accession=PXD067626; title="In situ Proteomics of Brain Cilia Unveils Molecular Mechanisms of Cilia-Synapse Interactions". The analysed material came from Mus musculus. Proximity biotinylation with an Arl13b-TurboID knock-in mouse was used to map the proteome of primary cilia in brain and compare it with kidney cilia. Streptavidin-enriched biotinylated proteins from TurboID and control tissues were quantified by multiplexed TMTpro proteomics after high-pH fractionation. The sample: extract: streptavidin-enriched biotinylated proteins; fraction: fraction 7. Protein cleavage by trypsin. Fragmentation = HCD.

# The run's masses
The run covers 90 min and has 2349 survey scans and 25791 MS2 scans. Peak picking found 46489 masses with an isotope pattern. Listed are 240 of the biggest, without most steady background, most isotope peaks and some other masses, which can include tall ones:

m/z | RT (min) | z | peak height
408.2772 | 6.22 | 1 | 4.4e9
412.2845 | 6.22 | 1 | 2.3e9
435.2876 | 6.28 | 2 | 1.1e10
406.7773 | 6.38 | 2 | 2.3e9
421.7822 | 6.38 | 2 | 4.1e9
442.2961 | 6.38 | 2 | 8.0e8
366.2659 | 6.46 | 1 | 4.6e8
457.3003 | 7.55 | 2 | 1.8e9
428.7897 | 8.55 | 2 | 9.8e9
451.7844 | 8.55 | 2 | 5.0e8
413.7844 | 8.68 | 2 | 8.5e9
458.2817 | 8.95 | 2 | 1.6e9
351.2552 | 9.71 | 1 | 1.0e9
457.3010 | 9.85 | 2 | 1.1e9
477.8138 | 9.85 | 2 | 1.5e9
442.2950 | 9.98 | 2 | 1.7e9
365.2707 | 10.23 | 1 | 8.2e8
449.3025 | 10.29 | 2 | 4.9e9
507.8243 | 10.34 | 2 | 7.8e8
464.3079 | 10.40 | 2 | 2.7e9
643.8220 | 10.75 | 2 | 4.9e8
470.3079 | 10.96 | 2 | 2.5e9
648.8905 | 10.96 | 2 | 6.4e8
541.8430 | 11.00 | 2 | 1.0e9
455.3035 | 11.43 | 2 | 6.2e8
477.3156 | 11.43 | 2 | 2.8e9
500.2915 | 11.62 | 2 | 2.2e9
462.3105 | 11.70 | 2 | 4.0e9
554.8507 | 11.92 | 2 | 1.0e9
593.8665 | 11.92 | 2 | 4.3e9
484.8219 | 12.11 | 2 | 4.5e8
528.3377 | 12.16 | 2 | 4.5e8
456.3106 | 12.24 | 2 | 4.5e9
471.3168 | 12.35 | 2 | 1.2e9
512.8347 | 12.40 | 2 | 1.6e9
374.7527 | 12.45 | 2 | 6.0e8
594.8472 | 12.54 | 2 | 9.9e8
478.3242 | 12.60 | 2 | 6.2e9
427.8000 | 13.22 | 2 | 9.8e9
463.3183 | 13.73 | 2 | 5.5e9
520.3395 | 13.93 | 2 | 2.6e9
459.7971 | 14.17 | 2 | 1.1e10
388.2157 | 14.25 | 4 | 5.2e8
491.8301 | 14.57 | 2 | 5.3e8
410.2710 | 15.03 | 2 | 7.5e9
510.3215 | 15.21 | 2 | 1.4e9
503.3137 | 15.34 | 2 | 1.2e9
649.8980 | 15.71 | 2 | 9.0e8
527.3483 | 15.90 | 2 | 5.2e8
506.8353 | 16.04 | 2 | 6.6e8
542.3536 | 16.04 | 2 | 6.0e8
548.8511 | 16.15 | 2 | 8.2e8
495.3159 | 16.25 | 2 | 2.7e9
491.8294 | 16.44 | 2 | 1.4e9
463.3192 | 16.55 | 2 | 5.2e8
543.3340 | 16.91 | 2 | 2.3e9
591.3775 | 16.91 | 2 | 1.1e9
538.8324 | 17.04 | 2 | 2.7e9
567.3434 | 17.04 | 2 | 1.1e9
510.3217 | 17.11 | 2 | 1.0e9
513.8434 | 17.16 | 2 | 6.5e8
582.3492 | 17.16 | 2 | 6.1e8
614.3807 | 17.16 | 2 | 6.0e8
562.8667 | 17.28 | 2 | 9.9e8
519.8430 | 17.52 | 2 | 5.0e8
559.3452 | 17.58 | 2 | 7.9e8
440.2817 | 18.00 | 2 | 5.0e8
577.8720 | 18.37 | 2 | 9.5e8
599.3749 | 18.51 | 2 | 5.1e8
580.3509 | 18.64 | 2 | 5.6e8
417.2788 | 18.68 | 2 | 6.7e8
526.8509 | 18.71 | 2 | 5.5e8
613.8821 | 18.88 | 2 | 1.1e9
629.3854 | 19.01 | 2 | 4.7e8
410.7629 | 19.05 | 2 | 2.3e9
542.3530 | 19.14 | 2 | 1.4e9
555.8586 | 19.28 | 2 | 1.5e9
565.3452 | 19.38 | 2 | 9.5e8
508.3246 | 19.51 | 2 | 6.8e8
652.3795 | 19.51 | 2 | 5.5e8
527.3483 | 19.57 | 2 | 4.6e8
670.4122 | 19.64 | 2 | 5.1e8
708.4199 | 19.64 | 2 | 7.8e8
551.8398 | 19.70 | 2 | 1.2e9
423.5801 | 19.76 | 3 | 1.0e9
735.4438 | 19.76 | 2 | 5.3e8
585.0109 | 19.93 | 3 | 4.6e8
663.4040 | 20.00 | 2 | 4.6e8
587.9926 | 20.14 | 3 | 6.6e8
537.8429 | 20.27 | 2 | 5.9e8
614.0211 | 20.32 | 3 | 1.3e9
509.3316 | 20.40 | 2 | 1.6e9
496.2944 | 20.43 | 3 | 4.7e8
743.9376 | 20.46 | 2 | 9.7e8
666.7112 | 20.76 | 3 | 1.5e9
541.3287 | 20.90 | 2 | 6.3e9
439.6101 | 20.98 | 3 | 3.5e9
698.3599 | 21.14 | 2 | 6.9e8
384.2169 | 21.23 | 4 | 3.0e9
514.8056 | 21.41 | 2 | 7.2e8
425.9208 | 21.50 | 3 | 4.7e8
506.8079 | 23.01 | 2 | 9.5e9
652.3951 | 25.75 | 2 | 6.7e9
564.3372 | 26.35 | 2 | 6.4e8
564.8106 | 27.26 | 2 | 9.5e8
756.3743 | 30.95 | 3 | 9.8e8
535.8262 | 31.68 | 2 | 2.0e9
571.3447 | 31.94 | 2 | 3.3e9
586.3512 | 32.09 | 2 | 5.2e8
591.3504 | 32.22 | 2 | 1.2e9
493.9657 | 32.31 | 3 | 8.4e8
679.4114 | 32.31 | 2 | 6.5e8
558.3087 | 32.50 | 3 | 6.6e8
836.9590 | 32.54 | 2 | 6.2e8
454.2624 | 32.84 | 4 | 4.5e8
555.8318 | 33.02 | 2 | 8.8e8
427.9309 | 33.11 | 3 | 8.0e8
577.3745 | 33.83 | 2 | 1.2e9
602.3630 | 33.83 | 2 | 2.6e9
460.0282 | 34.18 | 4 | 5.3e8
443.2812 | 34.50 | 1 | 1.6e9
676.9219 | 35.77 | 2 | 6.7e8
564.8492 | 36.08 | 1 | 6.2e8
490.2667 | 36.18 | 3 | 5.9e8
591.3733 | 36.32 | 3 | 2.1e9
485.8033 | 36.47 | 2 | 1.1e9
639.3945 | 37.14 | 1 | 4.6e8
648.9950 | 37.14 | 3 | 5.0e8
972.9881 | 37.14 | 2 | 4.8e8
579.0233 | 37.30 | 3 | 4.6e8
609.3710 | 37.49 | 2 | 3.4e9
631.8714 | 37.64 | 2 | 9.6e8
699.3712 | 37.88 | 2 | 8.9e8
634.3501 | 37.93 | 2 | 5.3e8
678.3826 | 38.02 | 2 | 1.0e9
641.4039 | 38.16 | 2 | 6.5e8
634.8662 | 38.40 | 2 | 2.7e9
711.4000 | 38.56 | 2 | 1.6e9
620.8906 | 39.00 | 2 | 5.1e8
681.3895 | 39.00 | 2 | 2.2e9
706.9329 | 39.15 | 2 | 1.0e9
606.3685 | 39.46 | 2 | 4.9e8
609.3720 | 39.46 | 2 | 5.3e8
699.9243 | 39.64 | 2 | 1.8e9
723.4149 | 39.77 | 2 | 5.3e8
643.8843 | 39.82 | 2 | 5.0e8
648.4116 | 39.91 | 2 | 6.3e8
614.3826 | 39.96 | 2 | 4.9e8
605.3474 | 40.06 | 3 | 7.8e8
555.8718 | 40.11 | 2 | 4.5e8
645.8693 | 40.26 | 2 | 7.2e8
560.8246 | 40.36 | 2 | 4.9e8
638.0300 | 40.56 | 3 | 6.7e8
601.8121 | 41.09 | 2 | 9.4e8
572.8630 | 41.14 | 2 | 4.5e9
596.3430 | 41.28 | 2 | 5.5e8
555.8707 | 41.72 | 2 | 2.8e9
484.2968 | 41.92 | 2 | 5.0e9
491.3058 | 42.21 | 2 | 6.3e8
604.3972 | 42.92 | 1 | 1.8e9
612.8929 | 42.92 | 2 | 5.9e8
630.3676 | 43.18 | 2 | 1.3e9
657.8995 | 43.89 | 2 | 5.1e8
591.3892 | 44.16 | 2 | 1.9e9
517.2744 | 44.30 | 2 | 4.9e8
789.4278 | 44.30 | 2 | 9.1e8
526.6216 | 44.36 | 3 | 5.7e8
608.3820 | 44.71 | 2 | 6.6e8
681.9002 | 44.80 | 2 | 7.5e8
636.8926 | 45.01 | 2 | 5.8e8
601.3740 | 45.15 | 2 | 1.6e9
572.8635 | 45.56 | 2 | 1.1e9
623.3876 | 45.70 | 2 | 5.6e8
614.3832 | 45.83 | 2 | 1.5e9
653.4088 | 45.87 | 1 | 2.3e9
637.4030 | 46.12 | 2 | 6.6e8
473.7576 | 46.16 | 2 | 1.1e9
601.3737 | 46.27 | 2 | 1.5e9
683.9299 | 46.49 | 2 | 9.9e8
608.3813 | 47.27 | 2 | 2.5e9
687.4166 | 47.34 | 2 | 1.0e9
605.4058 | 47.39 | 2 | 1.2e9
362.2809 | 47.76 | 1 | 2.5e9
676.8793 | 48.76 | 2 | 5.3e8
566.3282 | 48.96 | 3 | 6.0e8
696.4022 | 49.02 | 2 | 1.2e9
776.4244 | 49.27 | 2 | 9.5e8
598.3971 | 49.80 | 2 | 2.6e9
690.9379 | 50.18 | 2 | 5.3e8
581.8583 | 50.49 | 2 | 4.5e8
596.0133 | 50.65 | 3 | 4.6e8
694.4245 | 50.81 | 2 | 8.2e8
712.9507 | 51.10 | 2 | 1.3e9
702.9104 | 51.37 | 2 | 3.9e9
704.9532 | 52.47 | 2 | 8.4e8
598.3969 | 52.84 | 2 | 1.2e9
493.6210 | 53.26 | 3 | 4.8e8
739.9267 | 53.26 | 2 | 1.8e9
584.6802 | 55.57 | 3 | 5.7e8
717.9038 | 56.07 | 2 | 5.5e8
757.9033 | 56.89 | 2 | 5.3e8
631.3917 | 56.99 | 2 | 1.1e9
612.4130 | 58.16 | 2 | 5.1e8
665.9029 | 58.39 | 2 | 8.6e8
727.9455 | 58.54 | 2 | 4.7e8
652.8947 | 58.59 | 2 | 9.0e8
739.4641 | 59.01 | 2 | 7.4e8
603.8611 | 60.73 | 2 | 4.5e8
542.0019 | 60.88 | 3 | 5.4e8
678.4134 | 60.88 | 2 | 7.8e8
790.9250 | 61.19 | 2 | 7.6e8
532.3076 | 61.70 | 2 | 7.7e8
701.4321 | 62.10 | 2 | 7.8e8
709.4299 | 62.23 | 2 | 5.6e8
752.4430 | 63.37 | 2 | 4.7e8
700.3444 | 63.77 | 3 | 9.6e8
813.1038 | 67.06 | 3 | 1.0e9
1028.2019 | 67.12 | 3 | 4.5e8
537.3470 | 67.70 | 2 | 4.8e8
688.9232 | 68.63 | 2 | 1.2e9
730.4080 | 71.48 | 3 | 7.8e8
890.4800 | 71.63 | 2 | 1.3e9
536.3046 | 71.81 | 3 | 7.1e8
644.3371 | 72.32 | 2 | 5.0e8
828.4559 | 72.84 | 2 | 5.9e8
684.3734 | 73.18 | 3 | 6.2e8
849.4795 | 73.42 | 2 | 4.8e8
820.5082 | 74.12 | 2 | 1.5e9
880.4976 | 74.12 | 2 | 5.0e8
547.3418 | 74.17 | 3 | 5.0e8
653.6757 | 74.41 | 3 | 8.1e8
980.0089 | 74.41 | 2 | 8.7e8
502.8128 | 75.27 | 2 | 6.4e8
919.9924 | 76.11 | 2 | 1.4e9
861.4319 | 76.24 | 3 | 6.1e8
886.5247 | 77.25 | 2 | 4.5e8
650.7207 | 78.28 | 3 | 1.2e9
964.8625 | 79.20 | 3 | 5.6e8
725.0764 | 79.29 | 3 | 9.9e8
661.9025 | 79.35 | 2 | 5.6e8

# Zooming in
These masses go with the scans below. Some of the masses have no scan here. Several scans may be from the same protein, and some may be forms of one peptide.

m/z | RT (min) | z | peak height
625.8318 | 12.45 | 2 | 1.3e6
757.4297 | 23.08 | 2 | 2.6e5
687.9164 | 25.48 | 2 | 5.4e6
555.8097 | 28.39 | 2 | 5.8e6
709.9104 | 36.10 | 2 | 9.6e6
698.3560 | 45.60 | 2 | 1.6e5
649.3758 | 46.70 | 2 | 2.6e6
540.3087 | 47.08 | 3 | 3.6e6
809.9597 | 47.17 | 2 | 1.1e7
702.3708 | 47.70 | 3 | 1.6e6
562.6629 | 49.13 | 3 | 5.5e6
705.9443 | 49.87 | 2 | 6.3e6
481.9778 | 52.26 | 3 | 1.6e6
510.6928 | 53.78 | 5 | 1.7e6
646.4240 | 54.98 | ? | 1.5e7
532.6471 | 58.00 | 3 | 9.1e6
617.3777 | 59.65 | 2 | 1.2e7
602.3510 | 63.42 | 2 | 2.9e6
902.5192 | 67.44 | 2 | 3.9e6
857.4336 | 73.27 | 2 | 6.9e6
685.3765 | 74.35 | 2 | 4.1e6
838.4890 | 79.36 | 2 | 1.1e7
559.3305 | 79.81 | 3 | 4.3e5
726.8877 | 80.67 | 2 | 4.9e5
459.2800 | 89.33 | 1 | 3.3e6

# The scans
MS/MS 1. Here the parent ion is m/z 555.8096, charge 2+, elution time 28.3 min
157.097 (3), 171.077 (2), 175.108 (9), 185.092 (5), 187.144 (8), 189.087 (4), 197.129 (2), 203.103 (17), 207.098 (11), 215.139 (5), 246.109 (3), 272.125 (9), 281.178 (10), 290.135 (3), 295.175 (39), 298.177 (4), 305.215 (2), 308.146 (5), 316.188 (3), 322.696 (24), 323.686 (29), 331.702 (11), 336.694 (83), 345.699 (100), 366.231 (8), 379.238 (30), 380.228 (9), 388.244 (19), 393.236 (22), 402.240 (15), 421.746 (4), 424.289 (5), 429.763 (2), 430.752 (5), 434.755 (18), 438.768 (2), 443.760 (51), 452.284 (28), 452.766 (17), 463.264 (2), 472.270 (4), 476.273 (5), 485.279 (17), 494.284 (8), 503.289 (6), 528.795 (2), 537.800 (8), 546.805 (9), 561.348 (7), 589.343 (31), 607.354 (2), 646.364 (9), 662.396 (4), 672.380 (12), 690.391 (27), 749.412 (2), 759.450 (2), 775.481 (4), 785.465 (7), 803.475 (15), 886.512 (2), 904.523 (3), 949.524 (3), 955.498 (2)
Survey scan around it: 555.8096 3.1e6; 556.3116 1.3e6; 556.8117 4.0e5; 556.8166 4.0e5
Assignments:
- y2+, 207.10
- y3+, 308.15
- b1+, 452.28
- b2+, 589.34
- b3+, 690.39
- b4+, 803.48
- b4++, 402.24
- b5+, 904.52
- b5++, 452.77
- b6++, 503.29
- y2-H2O+, 189.09
- y3-H2O+, 290.14
- b3-H2O+, 672.38
- b4-H2O+, 785.47
- b4-H2O++, 393.24
- b5-H2O+, 886.51
- b5-H2O++, 443.76
- b6-H2O++, 494.28
- a1+, 424.29
- a2+, 561.35
- a3+, 662.40
- a4+, 775.48
- p-H2O++, 546.81
- int. TIT-H2O, 298.18
- int. TIT, 316.19
- cleaved tag, 305.22
Candidate peptides: {"(+304.21)-FHTITTS": "99%"}
Source protein: Ras-related protein Rab-10 (Rab10, P61027)

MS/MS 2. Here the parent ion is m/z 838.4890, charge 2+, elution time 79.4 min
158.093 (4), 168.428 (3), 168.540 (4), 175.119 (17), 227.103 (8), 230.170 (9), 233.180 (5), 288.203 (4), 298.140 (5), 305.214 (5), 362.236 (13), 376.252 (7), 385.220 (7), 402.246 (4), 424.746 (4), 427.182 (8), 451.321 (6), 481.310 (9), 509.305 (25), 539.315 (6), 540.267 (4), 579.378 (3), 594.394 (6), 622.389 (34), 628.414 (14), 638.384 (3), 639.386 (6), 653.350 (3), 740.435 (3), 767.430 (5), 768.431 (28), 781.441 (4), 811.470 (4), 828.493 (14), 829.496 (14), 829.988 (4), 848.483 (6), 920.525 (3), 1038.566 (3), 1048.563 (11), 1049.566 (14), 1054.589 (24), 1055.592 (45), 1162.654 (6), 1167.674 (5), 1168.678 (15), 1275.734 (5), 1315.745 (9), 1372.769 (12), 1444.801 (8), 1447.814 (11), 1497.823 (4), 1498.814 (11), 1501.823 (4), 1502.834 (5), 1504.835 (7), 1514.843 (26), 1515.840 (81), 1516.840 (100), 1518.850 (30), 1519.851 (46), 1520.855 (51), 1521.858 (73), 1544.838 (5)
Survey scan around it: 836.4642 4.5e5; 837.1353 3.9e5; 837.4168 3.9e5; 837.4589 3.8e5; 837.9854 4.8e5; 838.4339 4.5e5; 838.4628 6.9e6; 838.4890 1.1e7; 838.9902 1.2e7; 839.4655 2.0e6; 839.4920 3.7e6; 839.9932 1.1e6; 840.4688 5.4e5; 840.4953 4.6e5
Assignments:
- y1+, 175.12
- y2+, 288.20
- y3+, 402.25
- y5+, 628.41
- y7+, 828.49
- y9+, 1054.59
- y10+, 1167.67
- b1+, 362.24
- b2+, 509.31
- b3+, 622.39
- b5+, 848.48
- b7+, 1048.56
- y1-NH3+, 158.09
- y3-NH3+, 385.22
- y6-NH3+, 740.44
- y7-NH3+, 811.47
- a2+, 481.31
- a3+, 594.39
- int. PEA, 298.14
- int. PEAE, 427.18
- int. PEAEL, 540.27
- int. PEAELL, 653.35
- cleaved tag, 305.21
- y7+ isotope, 829.50
- b7+ isotope, 1049.57
Candidate peptides: {"(+304.21)-GFLPEAELLNLR": "99%"}
Source protein: Transketolase (Tkt, P40142)

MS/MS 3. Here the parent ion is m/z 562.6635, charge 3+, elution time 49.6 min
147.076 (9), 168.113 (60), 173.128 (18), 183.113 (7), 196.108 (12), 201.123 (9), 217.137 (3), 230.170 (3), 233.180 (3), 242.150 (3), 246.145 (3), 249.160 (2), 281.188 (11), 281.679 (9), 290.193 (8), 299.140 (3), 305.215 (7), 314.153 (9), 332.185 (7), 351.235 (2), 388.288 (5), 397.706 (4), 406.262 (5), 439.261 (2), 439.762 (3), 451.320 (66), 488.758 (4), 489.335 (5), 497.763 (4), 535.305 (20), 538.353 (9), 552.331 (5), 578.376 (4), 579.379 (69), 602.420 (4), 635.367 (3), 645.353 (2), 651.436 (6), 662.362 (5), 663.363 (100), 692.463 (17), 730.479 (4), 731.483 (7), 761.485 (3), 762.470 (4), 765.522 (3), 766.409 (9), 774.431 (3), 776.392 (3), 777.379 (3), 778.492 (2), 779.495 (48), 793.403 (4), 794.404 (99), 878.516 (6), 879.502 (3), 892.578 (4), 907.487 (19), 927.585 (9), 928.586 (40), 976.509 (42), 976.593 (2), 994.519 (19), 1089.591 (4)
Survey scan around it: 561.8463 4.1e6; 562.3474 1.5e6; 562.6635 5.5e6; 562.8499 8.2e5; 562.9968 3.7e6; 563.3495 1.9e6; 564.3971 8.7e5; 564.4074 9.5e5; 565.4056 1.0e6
Assignments:
- y1+, 451.32
- y2+, 579.38
- y2++, 290.19
- y3+, 692.46
- y4+, 779.50
- y5+, 892.58
- b1+, 406.26
- b2+, 535.31
- b3+, 663.36
- b4+, 794.40
- b5+, 907.49
- b6+, 994.52
- y2-NH3++, 281.68
- y4-H2O+, 761.49
- y4-NH3+, 762.47
- b3-H2O+, 645.35
- b4-H2O+, 776.39
- b4-NH3+, 777.38
- b6-H2O+, 976.51
- b7-H2O+, 1089.59
- a3+, 635.37
- a4+, 766.41
- int. IS-CO, 173.13
- int. IS-H2O, 183.11
- int. IS, 201.12
- int. IQ, 242.15
- cleaved tag, 305.22
Candidate peptides: {"(+304.21)-TEQMISIQK(+304.21)": "99%"}
Source protein: Ephexin-1 (Ngef, Q8CHT1)

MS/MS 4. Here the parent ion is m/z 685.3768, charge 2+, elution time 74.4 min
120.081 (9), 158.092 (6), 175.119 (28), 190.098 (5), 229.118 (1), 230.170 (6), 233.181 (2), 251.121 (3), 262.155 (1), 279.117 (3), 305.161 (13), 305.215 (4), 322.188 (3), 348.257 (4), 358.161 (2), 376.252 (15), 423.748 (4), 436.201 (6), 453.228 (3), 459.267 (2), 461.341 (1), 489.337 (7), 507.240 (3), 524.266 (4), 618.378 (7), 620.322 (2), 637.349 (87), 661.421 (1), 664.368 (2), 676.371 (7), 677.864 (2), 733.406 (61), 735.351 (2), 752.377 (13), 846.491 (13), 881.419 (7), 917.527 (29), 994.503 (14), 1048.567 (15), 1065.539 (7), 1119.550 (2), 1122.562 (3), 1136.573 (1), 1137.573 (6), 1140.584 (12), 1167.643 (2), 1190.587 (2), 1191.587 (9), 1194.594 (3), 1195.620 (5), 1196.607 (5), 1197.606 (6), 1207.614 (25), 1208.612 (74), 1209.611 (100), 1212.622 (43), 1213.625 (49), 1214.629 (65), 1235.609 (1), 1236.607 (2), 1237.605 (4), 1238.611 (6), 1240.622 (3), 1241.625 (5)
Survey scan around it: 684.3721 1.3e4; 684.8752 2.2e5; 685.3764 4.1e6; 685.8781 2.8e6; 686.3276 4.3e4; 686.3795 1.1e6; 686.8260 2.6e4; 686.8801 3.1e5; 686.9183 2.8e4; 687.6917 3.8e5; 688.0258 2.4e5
Assignments:
- y1+, 175.12
- y2+, 322.19
- y3+, 453.23
- y4+, 524.27
- y5+, 637.35
- y6+, 752.38
- y7+, 881.42
- y8+, 994.50
- b1+, 376.25
- b2+, 489.34
- b3+, 618.38
- b4+, 733.41
- b5+, 846.49
- b6+, 917.53
- b7+, 1048.57
- y1-NH3+, 158.09
- y2-NH3+, 305.16
- y3-NH3+, 436.20
- y4-NH3+, 507.24
- y5-NH3+, 620.32
- y6-NH3+, 735.35
- a1+, 348.26
- a2+, 461.34
- p-H2O++, 676.37
- int. DL, 229.12
- int. MF-CO, 251.12
- int. MF, 279.12
- int. LED, 358.16
- imm F, 120.08
- cleaved tag, 305.22
Candidate peptides: {"(+304.21)-ALEDLAMFR": "99%"}
Source protein: Transketolase (Tkt, P40142) (or a close relative)

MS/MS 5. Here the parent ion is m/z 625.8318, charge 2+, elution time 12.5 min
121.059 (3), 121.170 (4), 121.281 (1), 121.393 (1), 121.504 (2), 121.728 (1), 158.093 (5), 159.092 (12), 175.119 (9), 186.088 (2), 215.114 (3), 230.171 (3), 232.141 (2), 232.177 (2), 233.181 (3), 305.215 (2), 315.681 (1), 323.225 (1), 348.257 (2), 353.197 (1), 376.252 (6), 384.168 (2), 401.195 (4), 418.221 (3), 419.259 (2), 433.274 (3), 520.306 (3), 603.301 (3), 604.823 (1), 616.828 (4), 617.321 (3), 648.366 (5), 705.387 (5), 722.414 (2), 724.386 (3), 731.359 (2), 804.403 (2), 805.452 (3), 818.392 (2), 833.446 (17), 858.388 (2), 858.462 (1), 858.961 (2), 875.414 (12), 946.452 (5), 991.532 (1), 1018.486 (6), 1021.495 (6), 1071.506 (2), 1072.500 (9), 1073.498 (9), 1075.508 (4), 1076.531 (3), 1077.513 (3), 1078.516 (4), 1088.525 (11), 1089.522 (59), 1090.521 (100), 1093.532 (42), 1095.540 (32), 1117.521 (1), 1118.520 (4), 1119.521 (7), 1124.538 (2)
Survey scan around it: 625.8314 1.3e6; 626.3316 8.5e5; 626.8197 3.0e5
Assignments:
- y1+, 175.12
- y2+, 232.14
- y3+, 418.22
- y5+, 603.30
- y6+, 731.36
- y7+, 818.39
- y8+, 875.41
- b1+, 376.25
- b2+, 433.27
- b3+, 520.31
- b4+, 648.37
- b5+, 705.39
- b6+, 833.45
- y1-NH3+, 158.09
- y2-NH3+, 215.11
- y3-NH3+, 401.20
- y8-NH3+, 858.39
- a1+, 348.26
- a6+, 805.45
- p-H2O++, 616.83
- p-NH3++, 617.32
- imm W, 159.09
- cleaved tag, 305.22
Candidate peptides: {"(+304.21)-AGSQGQWGR": "99%"}
Source protein: 7-dehydrocholesterol reductase (Dhcr7, O88455)

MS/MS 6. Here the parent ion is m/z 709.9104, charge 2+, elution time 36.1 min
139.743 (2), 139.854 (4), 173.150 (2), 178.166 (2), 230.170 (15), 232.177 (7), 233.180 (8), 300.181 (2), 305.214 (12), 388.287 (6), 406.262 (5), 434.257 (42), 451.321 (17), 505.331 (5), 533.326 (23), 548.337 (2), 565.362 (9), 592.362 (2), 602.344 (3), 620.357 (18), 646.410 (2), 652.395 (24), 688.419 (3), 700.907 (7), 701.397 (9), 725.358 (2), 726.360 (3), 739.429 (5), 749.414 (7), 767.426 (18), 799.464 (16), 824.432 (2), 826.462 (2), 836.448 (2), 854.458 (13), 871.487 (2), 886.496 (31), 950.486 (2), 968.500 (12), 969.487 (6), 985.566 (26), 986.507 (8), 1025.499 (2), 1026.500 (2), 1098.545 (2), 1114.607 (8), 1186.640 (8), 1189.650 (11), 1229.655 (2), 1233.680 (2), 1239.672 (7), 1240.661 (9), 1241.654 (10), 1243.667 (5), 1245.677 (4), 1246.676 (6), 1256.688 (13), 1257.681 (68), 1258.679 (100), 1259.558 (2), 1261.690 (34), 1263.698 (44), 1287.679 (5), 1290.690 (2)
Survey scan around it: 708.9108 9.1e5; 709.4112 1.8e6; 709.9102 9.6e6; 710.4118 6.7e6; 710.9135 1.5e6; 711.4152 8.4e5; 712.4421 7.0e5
Assignments:
- y1+, 451.32
- y2+, 565.36
- y3+, 652.40
- y4+, 799.46
- y5+, 886.50
- y6+, 985.57
- b1+, 434.26
- b2+, 533.33
- b3+, 620.36
- b4+, 767.43
- b5+, 854.46
- b6+, 968.50
- y2-NH3+, 548.34
- b3-H2O+, 602.34
- b4-H2O+, 749.41
- b5-H2O+, 836.45
- b6-H2O+, 950.49
- a1+, 406.26
- a2+, 505.33
- a3+, 592.36
- a4+, 739.43
- a5+, 826.46
- p-H2O++, 700.91
- p-NH3++, 701.40
- cleaved tag, 305.21
Candidate peptides: {"(+304.21)-EVSFSNK(+304.21)": "99%"}
Source protein: Vacuolar protein sorting-associated protein 51 homolog (Vps51, Q3UVL4)

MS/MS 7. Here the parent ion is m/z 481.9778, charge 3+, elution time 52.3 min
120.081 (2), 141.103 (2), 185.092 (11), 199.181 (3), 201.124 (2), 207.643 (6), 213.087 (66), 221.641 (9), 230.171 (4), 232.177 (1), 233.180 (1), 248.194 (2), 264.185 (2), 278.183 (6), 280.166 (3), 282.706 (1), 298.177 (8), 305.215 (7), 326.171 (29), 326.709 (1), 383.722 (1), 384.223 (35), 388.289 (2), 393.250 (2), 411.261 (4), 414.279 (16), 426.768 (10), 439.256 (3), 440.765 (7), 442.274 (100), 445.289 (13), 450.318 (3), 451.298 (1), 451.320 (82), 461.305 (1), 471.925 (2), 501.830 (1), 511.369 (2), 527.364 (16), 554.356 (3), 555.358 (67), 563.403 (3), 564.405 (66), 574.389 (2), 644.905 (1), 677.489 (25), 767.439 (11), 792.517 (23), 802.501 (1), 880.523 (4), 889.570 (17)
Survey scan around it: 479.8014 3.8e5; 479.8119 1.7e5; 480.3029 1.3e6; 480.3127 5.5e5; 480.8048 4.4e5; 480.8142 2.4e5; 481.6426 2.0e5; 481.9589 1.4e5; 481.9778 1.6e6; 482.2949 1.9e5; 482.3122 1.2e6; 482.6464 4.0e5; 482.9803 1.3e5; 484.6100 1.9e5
Assignments: none made
Candidate peptides: no peptide assigned

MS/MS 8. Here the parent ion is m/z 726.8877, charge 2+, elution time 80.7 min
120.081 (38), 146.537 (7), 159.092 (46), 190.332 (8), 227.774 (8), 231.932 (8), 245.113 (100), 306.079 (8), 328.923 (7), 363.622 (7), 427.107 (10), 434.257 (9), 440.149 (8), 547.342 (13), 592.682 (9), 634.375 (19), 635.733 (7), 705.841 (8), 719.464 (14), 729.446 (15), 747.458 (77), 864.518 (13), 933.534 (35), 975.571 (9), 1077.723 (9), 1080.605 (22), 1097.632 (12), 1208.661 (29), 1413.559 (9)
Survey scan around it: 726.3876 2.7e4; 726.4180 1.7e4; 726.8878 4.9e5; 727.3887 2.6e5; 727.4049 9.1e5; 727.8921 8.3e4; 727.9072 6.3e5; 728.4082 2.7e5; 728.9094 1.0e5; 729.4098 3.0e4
Assignments:
- y2+, 245.11
- b1+, 434.26
- b2+, 547.34
- b3+, 634.38
- b4+, 747.46
- b5+, 933.53
- b6+, 1080.61
- b7+, 1208.66
- b4-H2O+, 729.45
- a4+, 719.46
- imm F, 120.08
- imm W, 159.09
Candidate peptides: {"(+304.21)-EISLWFQPE": "99%"}
Source protein: Nucleoside diphosphate kinase A (Nme1, P15532)

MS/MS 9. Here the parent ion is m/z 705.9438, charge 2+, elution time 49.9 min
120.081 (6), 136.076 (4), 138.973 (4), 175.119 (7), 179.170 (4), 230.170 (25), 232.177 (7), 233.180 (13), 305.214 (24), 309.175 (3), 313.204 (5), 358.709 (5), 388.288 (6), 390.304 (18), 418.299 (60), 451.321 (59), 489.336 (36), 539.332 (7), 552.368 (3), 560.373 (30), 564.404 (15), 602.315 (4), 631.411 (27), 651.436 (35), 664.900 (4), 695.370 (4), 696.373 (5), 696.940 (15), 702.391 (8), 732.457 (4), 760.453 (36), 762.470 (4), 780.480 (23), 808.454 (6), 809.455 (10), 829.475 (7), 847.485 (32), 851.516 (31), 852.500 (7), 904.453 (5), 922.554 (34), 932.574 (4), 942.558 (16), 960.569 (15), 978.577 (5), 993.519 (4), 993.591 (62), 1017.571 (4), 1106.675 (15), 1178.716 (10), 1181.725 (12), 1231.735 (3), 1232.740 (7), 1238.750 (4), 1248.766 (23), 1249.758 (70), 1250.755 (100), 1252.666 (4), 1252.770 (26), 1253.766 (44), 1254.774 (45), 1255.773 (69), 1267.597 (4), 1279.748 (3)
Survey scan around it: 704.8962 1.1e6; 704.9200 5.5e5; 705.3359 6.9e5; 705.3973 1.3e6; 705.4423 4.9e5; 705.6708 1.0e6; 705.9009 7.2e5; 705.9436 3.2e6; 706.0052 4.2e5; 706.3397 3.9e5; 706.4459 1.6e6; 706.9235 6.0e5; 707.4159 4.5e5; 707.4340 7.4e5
Assignments:
- y1+, 451.32
- y2+, 564.40
- y3+, 651.44
- y4+, 780.48
- y5+, 851.52
- y6+, 922.55
- y7+, 993.59
- b1+, 418.30
- b2+, 489.34
- b3+, 560.37
- b4+, 631.41
- b5+, 760.45
- b6+, 847.49
- b7+, 960.57
- y4-H2O+, 762.47
- b6-H2O+, 829.48
- b7-H2O+, 942.56
- a1+, 390.30
- a5+, 732.46
- a7+, 932.57
- p-H2O++, 696.94
- cleaved tag, 305.21
Candidate peptides: {"(+304.21)-LAAAESLK(+304.21)": "99%"}
Source protein: Transketolase (Tkt, P40142)

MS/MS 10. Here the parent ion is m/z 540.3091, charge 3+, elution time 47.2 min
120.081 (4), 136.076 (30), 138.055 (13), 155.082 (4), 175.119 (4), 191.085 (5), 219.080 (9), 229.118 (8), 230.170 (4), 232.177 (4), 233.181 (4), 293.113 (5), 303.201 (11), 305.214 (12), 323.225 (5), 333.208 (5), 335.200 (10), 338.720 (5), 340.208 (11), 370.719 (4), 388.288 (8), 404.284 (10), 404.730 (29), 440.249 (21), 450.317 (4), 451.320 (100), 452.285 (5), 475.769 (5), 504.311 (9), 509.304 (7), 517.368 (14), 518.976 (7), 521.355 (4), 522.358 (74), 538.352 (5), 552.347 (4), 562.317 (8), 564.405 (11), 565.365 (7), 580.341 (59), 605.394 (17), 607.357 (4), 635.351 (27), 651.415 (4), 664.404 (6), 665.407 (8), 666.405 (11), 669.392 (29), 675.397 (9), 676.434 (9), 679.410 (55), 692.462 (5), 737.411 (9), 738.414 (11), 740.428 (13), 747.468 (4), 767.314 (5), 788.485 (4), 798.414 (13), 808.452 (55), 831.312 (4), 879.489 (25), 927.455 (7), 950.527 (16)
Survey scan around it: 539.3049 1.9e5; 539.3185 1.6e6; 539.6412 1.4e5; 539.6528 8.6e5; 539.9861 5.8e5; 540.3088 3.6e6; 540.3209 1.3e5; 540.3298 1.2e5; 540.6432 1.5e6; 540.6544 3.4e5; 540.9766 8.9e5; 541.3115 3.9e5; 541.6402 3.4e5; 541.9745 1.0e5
Assignments:
- y1+, 451.32
- y2+, 522.36
- y3+, 669.39
- y3++, 335.20
- y4+, 740.43
- y4++, 370.72
- b1+, 452.29
- b2+, 509.30
- b3+, 580.34
- b4+, 679.41
- b5+, 808.45
- b6+, 879.49
- b7+, 950.53
- y3-CH4SO+, 605.39
- y3-CH4SO++, 303.20
- y4-CH4SO+, 676.43
- y4-CH4SO++, 338.72
- y5-CH4SO+, 747.47
- a3+, 552.35
- a4+, 651.42
- p-CH4SO+++, 518.98
- int. AM(+15.99)-CO, 191.09
- int. AM(+15.99), 219.08
- int. VE, 229.12
- imm F, 120.08
- cleaved tag, 305.21
Candidate peptides: {"(+304.21)-FGAVEAAM(+15.99)AK(+304.21)": "99%"}
Source protein: Prostaglandin E synthase 2 (Ptges2, Q8BWM0)

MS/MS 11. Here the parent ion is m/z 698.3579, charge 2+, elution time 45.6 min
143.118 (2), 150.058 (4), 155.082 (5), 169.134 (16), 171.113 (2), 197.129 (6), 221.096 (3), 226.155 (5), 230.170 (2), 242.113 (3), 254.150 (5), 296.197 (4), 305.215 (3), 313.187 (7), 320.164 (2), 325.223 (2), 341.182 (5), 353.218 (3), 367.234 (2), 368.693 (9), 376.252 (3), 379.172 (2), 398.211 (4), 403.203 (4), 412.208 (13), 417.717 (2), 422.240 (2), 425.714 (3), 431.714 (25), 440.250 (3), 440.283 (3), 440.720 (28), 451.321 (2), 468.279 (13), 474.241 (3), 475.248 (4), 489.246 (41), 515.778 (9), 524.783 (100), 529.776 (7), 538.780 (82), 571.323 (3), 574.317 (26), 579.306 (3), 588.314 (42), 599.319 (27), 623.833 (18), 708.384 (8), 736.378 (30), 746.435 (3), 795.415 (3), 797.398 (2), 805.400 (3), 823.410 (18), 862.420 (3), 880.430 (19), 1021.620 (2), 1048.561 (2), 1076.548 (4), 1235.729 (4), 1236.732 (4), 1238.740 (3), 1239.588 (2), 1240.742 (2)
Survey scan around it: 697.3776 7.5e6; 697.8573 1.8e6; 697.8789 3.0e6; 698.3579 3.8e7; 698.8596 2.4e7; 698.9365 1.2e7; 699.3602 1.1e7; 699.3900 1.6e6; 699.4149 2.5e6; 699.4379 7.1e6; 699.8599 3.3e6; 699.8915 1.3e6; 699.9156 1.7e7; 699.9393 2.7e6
Assignments:
- y1+, 150.06
- y2+, 221.10
- y3+, 320.16
- y8+, 797.40
- b1+, 468.28
- b2+, 599.32
- b3+, 736.38
- b4+, 823.41
- b5+, 880.43
- b5++, 440.72
- b6++, 489.25
- b7+, 1076.55
- b7++, 538.78
- b8++, 588.31
- b9++, 623.83
- b4-H2O+, 805.40
- b5-H2O+, 862.42
- b5-H2O++, 431.71
- b7-H2O++, 529.78
- b8-H2O++, 579.31
- a1+, 440.28
- a2+, 571.32
- a3+, 708.38
- a4+, 795.42
- a7+, 1048.56
- int. VA-CO, 143.12
- int. GP, 155.08
- int. PV-CO, 169.13
- int. VA, 171.11
- int. PV, 197.13
- int. SGP, 242.11
- int. GPV, 254.15
- int. PVV, 296.20
- int. SGPV, 341.18
- int. GPVV, 353.22
- int. PVVA, 367.23
- int. HSGP, 379.17
- cleaved tag, 305.22
Candidate peptides: {"(+304.21)-YMHSGPVVAM": "99%"}
Source protein: Nucleoside diphosphate kinase A (Nme1, P15532)

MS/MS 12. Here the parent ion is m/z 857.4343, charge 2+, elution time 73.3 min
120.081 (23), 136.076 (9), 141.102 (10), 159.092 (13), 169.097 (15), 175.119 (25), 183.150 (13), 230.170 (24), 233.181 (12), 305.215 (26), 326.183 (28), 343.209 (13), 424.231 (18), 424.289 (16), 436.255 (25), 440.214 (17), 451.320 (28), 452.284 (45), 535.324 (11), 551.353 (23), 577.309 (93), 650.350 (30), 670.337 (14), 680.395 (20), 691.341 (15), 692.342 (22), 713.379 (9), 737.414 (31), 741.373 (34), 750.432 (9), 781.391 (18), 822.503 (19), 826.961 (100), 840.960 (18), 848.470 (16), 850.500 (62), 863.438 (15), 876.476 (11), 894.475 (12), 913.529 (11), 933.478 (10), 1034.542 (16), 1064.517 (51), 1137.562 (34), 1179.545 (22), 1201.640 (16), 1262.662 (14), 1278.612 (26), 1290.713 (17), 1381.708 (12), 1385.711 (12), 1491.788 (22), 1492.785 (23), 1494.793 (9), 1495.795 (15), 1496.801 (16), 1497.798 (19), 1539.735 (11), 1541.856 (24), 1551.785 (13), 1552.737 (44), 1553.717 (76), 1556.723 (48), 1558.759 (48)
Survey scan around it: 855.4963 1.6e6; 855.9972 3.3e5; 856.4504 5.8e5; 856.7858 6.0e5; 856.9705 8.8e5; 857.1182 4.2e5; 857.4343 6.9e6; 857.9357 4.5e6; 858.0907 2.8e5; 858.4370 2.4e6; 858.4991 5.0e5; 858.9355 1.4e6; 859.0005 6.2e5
Assignments:
- y1+, 175.12
- y3+, 343.21
- y5+, 577.31
- y6+, 692.34
- y8+, 933.48
- y9+, 1064.52
- y10+, 1179.55
- y11+, 1278.61
- b1+, 436.26
- b2+, 535.32
- b3+, 650.35
- b4+, 781.39
- b5+, 894.48
- b7+, 1137.56
- y3-NH3+, 326.18
- imm F, 120.08
- cleaved tag, 305.22
Candidate peptides: {"(+304.21)-MVDMLQDSFPAR": "99%"}
Source protein: Retinaldehyde-binding protein 1 (Rlbp1, Q9Z275)

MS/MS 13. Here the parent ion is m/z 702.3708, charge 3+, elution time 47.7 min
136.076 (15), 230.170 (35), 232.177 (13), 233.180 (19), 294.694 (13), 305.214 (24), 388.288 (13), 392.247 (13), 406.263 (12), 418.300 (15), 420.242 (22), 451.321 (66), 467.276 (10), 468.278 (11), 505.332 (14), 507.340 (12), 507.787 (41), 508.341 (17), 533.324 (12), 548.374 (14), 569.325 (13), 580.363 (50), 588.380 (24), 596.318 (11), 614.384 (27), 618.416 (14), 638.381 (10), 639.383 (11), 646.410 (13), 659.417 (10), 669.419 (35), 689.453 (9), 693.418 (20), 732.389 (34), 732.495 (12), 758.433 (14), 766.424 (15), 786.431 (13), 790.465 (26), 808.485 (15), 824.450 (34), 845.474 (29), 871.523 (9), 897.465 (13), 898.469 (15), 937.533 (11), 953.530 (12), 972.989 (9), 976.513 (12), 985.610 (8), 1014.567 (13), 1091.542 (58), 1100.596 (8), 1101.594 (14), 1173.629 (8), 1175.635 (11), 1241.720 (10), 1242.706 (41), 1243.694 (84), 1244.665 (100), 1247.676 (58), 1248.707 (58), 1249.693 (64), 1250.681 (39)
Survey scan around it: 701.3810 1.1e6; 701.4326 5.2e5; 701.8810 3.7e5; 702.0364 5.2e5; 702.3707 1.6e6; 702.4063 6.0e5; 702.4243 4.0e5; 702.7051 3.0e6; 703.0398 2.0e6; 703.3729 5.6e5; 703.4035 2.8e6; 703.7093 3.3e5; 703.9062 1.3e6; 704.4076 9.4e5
Assignments:
- y1+, 451.32
- y2+, 588.38
- y2++, 294.69
- y3+, 659.42
- y7+, 1014.57
- y7++, 507.79
- b1+, 406.26
- b2+, 569.33
- b3+, 732.39
- b4+, 845.47
- b5+, 976.51
- b6+, 1091.54
- imm Y, 136.08
- cleaved tag, 305.21
Candidate peptides: {"(+304.21)-TYYLMDPSGNAHK(+304.21)": "99%"}
Source protein: 3-phosphoinositide-dependent protein kinase 1 (Pdpk1, Q9Z2A0)

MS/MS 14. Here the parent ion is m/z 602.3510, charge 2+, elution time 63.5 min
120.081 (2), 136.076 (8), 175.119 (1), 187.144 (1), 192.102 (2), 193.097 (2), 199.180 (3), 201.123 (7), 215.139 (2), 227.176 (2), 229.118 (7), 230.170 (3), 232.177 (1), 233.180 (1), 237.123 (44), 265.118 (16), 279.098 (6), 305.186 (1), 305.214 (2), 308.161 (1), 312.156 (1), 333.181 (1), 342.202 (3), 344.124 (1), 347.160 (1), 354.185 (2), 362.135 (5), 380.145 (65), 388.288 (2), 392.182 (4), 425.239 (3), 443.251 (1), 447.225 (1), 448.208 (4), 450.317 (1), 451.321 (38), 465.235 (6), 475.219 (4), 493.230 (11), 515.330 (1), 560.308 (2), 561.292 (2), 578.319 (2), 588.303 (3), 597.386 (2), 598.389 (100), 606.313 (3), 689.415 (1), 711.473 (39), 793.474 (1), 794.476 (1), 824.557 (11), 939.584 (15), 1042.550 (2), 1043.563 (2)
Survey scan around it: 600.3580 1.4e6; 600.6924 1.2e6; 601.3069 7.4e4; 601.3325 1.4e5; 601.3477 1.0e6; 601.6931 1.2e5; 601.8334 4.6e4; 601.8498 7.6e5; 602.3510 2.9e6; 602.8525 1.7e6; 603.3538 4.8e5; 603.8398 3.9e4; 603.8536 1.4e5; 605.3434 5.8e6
Assignments:
- y1+, 451.32
- y2+, 598.39
- y3+, 711.47
- y4+, 824.56
- y5+, 939.58
- b2+, 265.12
- b3+, 380.15
- b4+, 493.23
- b5+, 606.31
- b3-H2O+, 362.14
- b4-H2O+, 475.22
- b5-H2O+, 588.30
- a2+, 237.12
- a4+, 465.24
- a5+, 578.32
- int. LL-CO, 199.18
- int. DL-CO, 201.12
- int. LL, 227.18
- int. DL, 229.12
- int. YD, 279.10
- int. DLL, 342.20
- int. YDL, 392.18
- imm F, 120.08
- imm Y, 136.08
- cleaved tag, 305.21
Candidate peptides: {"TYDLLFK(+304.21)": "98%"}
Source protein: Ras-related protein Rab-10 (Rab10, P61027)

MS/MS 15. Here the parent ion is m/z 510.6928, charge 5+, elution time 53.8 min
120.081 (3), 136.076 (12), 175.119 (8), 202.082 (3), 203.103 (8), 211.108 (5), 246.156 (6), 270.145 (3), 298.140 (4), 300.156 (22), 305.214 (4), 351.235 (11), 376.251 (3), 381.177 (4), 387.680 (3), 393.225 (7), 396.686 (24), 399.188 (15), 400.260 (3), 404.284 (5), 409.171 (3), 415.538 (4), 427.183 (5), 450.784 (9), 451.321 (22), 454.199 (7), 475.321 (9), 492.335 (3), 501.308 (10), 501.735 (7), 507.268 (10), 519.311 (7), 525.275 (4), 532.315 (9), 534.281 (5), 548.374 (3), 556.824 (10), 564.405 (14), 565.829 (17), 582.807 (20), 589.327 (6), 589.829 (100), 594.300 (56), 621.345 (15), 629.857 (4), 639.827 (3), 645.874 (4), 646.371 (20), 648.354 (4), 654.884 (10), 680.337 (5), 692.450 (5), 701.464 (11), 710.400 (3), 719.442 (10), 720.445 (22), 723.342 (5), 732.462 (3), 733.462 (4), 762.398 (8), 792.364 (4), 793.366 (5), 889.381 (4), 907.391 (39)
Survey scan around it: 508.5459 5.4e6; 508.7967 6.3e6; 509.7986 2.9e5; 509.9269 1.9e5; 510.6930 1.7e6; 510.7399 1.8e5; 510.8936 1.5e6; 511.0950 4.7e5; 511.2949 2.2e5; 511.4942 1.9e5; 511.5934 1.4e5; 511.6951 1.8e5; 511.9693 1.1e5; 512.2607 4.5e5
Assignments:
- y1+, 451.32
- y2+, 564.41
- y3+, 701.46
- y3++, 351.24
- y6++, 501.31
- y7++, 565.83
- y8++, 629.86
- b4++, 400.26
- b5++, 450.78
- b6++, 532.32
- b7++, 589.83
- b8++, 646.37
- b9++, 710.40
- y7-H2O++, 556.82
- y8-NH3++, 621.35
- imm Y, 136.08
- cleaved tag, 305.21
Candidate peptides: {"(+304.21)-LRPQTYDLQESNVHLK(+304.21)": "99%"}
Source protein: Septin-8 (Septin8, Q8CHH9)

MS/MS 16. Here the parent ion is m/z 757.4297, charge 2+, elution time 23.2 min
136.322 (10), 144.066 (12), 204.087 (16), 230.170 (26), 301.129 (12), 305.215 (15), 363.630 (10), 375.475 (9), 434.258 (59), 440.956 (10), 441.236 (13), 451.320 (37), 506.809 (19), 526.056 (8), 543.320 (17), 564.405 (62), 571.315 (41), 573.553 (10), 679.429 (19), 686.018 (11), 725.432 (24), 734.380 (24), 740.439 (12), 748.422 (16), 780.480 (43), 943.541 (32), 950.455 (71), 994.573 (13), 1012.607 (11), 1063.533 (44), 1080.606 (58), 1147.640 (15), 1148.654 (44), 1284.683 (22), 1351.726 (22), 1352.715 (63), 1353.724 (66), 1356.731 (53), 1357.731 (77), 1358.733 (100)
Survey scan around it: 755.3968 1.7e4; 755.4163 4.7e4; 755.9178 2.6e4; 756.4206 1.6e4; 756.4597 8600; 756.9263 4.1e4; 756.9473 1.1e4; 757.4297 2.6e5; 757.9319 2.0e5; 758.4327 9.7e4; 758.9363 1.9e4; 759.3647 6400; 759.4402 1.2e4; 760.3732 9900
Assignments:
- y1+, 451.32
- y2+, 564.41
- y3+, 679.43
- y4+, 780.48
- y5+, 943.54
- y6+, 1080.61
- b1+, 434.26
- b2+, 571.32
- b3+, 734.38
- b5+, 950.46
- b6+, 1063.53
- a2+, 543.32
- p-H2O++, 748.42
- int. HY, 301.13
- cleaved tag, 305.22
Candidate peptides: {"(+304.21)-EHYTDLK(+304.21)": "99%"}
Source protein: Nucleoside diphosphate kinase A (Nme1, P15532)

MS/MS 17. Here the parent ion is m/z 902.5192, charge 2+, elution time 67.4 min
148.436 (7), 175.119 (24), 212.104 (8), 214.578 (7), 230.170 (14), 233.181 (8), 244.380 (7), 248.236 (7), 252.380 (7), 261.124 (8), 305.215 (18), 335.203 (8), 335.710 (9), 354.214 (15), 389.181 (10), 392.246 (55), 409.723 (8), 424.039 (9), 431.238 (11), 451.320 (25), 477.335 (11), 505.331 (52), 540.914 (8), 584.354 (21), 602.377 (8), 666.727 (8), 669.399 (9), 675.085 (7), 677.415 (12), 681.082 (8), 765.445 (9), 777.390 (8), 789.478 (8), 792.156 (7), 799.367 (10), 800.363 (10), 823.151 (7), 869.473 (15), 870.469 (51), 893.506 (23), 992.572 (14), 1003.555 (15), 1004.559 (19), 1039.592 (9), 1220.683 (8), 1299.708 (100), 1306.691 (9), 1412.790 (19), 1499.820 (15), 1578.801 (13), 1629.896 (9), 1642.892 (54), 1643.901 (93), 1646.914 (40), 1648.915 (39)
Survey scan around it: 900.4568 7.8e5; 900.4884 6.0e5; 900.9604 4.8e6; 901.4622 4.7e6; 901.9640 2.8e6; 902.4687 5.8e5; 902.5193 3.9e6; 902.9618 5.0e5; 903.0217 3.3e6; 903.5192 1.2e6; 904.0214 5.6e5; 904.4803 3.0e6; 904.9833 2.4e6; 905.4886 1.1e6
Assignments:
- y1+, 175.12
- y5+, 584.35
- y9+, 1039.59
- y11+, 1299.71
- y12+, 1412.79
- b1+, 392.25
- b2+, 505.33
- b3+, 602.38
- b4+, 765.45
- b5+, 893.51
- b6+, 992.57
- b8+, 1220.68
- y3-NH3+, 354.21
- a2+, 477.34
- int. PYQ, 389.18
- cleaved tag, 305.22
Candidate peptides: {"(+304.21)-SLPYQVVEVNPVR": "99%"}
Source protein: Prostaglandin E synthase 2 (Ptges2, Q8BWM0)

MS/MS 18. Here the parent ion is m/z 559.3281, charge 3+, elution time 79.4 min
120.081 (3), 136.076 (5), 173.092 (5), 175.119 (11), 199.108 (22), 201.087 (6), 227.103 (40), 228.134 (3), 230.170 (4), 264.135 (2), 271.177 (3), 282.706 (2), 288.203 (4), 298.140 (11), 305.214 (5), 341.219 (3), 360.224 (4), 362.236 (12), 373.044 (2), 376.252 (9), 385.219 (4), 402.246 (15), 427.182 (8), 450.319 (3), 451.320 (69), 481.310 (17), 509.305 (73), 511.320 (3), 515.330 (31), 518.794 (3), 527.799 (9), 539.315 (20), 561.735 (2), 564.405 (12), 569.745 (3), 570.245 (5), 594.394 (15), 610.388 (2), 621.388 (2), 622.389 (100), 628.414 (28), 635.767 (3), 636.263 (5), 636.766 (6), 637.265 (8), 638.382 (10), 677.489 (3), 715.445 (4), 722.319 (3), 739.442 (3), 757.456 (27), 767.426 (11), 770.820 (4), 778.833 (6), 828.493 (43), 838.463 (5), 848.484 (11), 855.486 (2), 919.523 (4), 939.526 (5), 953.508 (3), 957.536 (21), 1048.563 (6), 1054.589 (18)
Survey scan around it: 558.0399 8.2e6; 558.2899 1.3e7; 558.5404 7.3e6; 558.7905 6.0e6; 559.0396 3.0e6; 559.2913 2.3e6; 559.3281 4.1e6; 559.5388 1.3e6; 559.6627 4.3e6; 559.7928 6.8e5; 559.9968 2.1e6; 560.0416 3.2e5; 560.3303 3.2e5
The same neutral mass as scan 2, at another charge and at about the same time. The peaks in common include that scan's b5+, b7+, y1+, y2+, y3+, y5+, y7+ and y9+.
Assignments:
- y1+, 175.12
- y2+, 288.20
- y3+, 402.25
- y4+, 515.33
- y5+, 628.41
- y6+, 757.46
- y7+, 828.49
- y8+, 957.54
- y9+, 1054.59
- y9++, 527.80
- b1+, 362.24
- b2+, 509.31
- b3+, 622.39
- b5+, 848.48
- b6+, 919.52
- b7+, 1048.56
- y2-NH3+, 271.18
- y3-NH3+, 385.22
- y6-H2O+, 739.44
- y8-H2O+, 939.53
- y9-H2O++, 518.79
- a2+, 481.31
- a3+, 594.39
- int. EA-CO, 173.09
- int. PE-CO, 199.11
- int. EA, 201.09
- int. PE, 227.10
- int. LN, 228.13
- int. PEA, 298.14
- int. LLN, 341.22
- int. PEAE, 427.18
- imm F, 120.08
- cleaved tag, 305.21
Candidate peptides: {"(+304.21)-GFLPEAELLNLR": "99%"}
Source protein: Transketolase (Tkt, P40142)

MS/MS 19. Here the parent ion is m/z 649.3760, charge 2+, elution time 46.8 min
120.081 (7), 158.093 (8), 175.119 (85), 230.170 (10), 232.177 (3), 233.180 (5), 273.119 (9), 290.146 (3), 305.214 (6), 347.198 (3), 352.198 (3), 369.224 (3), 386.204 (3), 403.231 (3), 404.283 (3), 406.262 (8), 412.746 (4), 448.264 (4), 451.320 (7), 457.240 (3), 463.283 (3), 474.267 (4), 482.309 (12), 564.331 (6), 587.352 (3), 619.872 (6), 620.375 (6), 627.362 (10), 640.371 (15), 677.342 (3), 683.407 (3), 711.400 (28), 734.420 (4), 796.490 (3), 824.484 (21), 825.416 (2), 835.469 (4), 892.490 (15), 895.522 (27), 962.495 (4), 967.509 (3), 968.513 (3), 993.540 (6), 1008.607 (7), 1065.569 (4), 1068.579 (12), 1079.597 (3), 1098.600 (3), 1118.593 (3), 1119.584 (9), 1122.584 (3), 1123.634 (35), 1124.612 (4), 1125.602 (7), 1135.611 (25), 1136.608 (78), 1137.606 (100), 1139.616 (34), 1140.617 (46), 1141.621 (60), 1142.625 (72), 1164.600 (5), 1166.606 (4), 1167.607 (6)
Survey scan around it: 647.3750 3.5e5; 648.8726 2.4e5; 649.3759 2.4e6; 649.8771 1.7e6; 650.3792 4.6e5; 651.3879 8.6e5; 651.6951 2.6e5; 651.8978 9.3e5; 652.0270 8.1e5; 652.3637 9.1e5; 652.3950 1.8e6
Assignments:
- y1+, 175.12
- y2+, 290.15
- y3+, 403.23
- y4+, 474.27
- y5+, 587.35
- y6+, 734.42
- y7+, 835.47
- y8+, 892.49
- b1+, 406.26
- b2+, 463.28
- b3+, 564.33
- b4+, 711.40
- b5+, 824.48
- b6+, 895.52
- b7+, 1008.61
- b8+, 1123.63
- y1-NH3+, 158.09
- y2-NH3+, 273.12
- y3-NH3+, 386.20
- y4-NH3+, 457.24
- a4+, 683.41
- a5+, 796.49
- p-H2O++, 640.37
- imm F, 120.08
- cleaved tag, 305.21
Candidate peptides: {"(+304.21)-TGTFIAIDR": "50%", "(+304.21)-TGTFIALDR": "50%"}
Source protein: Receptor-type tyrosine-protein phosphatase eta (Ptprj, Q64455) (or a close relative)

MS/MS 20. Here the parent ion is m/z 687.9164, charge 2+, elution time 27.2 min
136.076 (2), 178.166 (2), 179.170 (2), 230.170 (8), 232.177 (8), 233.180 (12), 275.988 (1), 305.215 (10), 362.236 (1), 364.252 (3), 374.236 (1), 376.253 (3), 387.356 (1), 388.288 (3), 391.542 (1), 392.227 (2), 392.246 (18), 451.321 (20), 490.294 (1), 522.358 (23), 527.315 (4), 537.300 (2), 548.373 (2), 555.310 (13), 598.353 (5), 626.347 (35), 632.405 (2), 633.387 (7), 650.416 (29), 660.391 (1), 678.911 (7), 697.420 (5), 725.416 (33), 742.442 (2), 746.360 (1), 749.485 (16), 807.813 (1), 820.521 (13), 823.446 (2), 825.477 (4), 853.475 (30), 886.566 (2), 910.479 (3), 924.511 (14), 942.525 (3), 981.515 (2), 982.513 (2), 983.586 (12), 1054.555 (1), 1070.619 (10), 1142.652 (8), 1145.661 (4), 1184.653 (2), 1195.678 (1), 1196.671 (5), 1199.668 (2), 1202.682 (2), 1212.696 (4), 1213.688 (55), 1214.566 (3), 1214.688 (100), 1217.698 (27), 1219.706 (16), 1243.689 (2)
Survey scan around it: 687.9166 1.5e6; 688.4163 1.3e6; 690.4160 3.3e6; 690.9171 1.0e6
Assignments:
- y1+, 451.32
- y2+, 522.36
- y3+, 650.42
- y4+, 749.49
- y5+, 820.52
- y6+, 983.59
- b1+, 392.25
- b2+, 555.31
- b3+, 626.35
- b4+, 725.42
- b5+, 853.48
- b6+, 924.51
- y3-H2O+, 632.41
- y3-NH3+, 633.39
- b2-H2O+, 537.30
- a1+, 364.25
- a2+, 527.32
- a3+, 598.35
- a4+, 697.42
- a5+, 825.48
- p-H2O++, 678.91
- imm Y, 136.08
- cleaved tag, 305.22
Candidate peptides: {"(+304.21)-SYAVQAK(+304.21)": "99%"}
Source protein: Radixin (Rdx, P26043) (or a close relative)

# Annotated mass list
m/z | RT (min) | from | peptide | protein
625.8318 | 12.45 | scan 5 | (+304.21)-AGSQGQWGR | Dhcr7
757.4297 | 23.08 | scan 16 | (+304.21)-EHYTDLK(+304.21) | Nme1
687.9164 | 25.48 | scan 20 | (+304.21)-SYAVQAK(+304.21) | Rdx (or a close relative)
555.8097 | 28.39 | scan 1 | (+304.21)-FHTITTS | Rab10
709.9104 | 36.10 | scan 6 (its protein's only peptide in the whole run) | (+304.21)-EVSFSNK(+304.21) | Vps51 (rests on one peptide)
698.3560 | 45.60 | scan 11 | (+304.21)-YMHSGPVVAM | Nme1
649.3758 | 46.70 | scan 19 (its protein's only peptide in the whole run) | (+304.21)-TGTFIAIDR (I or L uncertain) | Ptprj (or a close relative) (rests on one peptide)
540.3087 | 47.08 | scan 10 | (+304.21)-FGAVEAAM(+15.99)AK(+304.21) | Ptges2
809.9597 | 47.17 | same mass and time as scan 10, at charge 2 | (+304.21)-FGAVEAAM(+15.99)AK(+304.21) | Ptges2
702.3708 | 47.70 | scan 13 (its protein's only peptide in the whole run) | (+304.21)-TYYLMDPSGNAHK(+304.21) | Pdpk1 (rests on one peptide)
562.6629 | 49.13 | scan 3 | (+304.21)-TEQMISIQK(+304.21) | Ngef
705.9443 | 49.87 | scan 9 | (+304.21)-LAAAESLK(+304.21) | Tkt
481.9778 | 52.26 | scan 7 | unassigned | -
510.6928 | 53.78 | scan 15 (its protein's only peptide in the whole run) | (+304.21)-LRPQTYDLQESNVHLK(+304.21) | Septin8 (rests on one peptide)
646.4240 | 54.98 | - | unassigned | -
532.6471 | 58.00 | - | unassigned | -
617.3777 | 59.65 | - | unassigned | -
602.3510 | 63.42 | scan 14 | TYDLLFK(+304.21) | Rab10
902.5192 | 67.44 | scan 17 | (+304.21)-SLPYQVVEVNPVR | Ptges2
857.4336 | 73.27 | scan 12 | (+304.21)-MVDMLQDSFPAR | Rlbp1
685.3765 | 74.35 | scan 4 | (+304.21)-ALEDLAMFR | Tkt (or a close relative)
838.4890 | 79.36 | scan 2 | (+304.21)-GFLPEAELLNLR | Tkt
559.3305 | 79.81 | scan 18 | (+304.21)-GFLPEAELLNLR | Tkt
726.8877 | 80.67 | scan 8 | (+304.21)-EISLWFQPE | Nme1
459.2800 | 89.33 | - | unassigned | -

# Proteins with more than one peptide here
- Scans 1 and 14: 2 peptides of Ras-related protein Rab-10 (Rab10, P61027). These scans cover residues 5-11 and 71-77 of its 200 residues.
- Scans 2, 4, 9 and 18: 3 peptides of Transketolase (Tkt, P40142). These scans cover residues 90-101, 430-438 and 516-523 of its 623 residues. 1 of the peptides could also come from a close relative.
- Scans 8, 11 and 16: 3 peptides of Nucleoside diphosphate kinase A (Nme1, P15532). These scans cover residues 50-56, 67-76 and 129-137 of its 152 residues.
- Scans 10 and 17: 2 peptides of Prostaglandin E synthase 2 (Ptges2, Q8BWM0). These scans cover residues 123-135 and 269-278 of its 384 residues.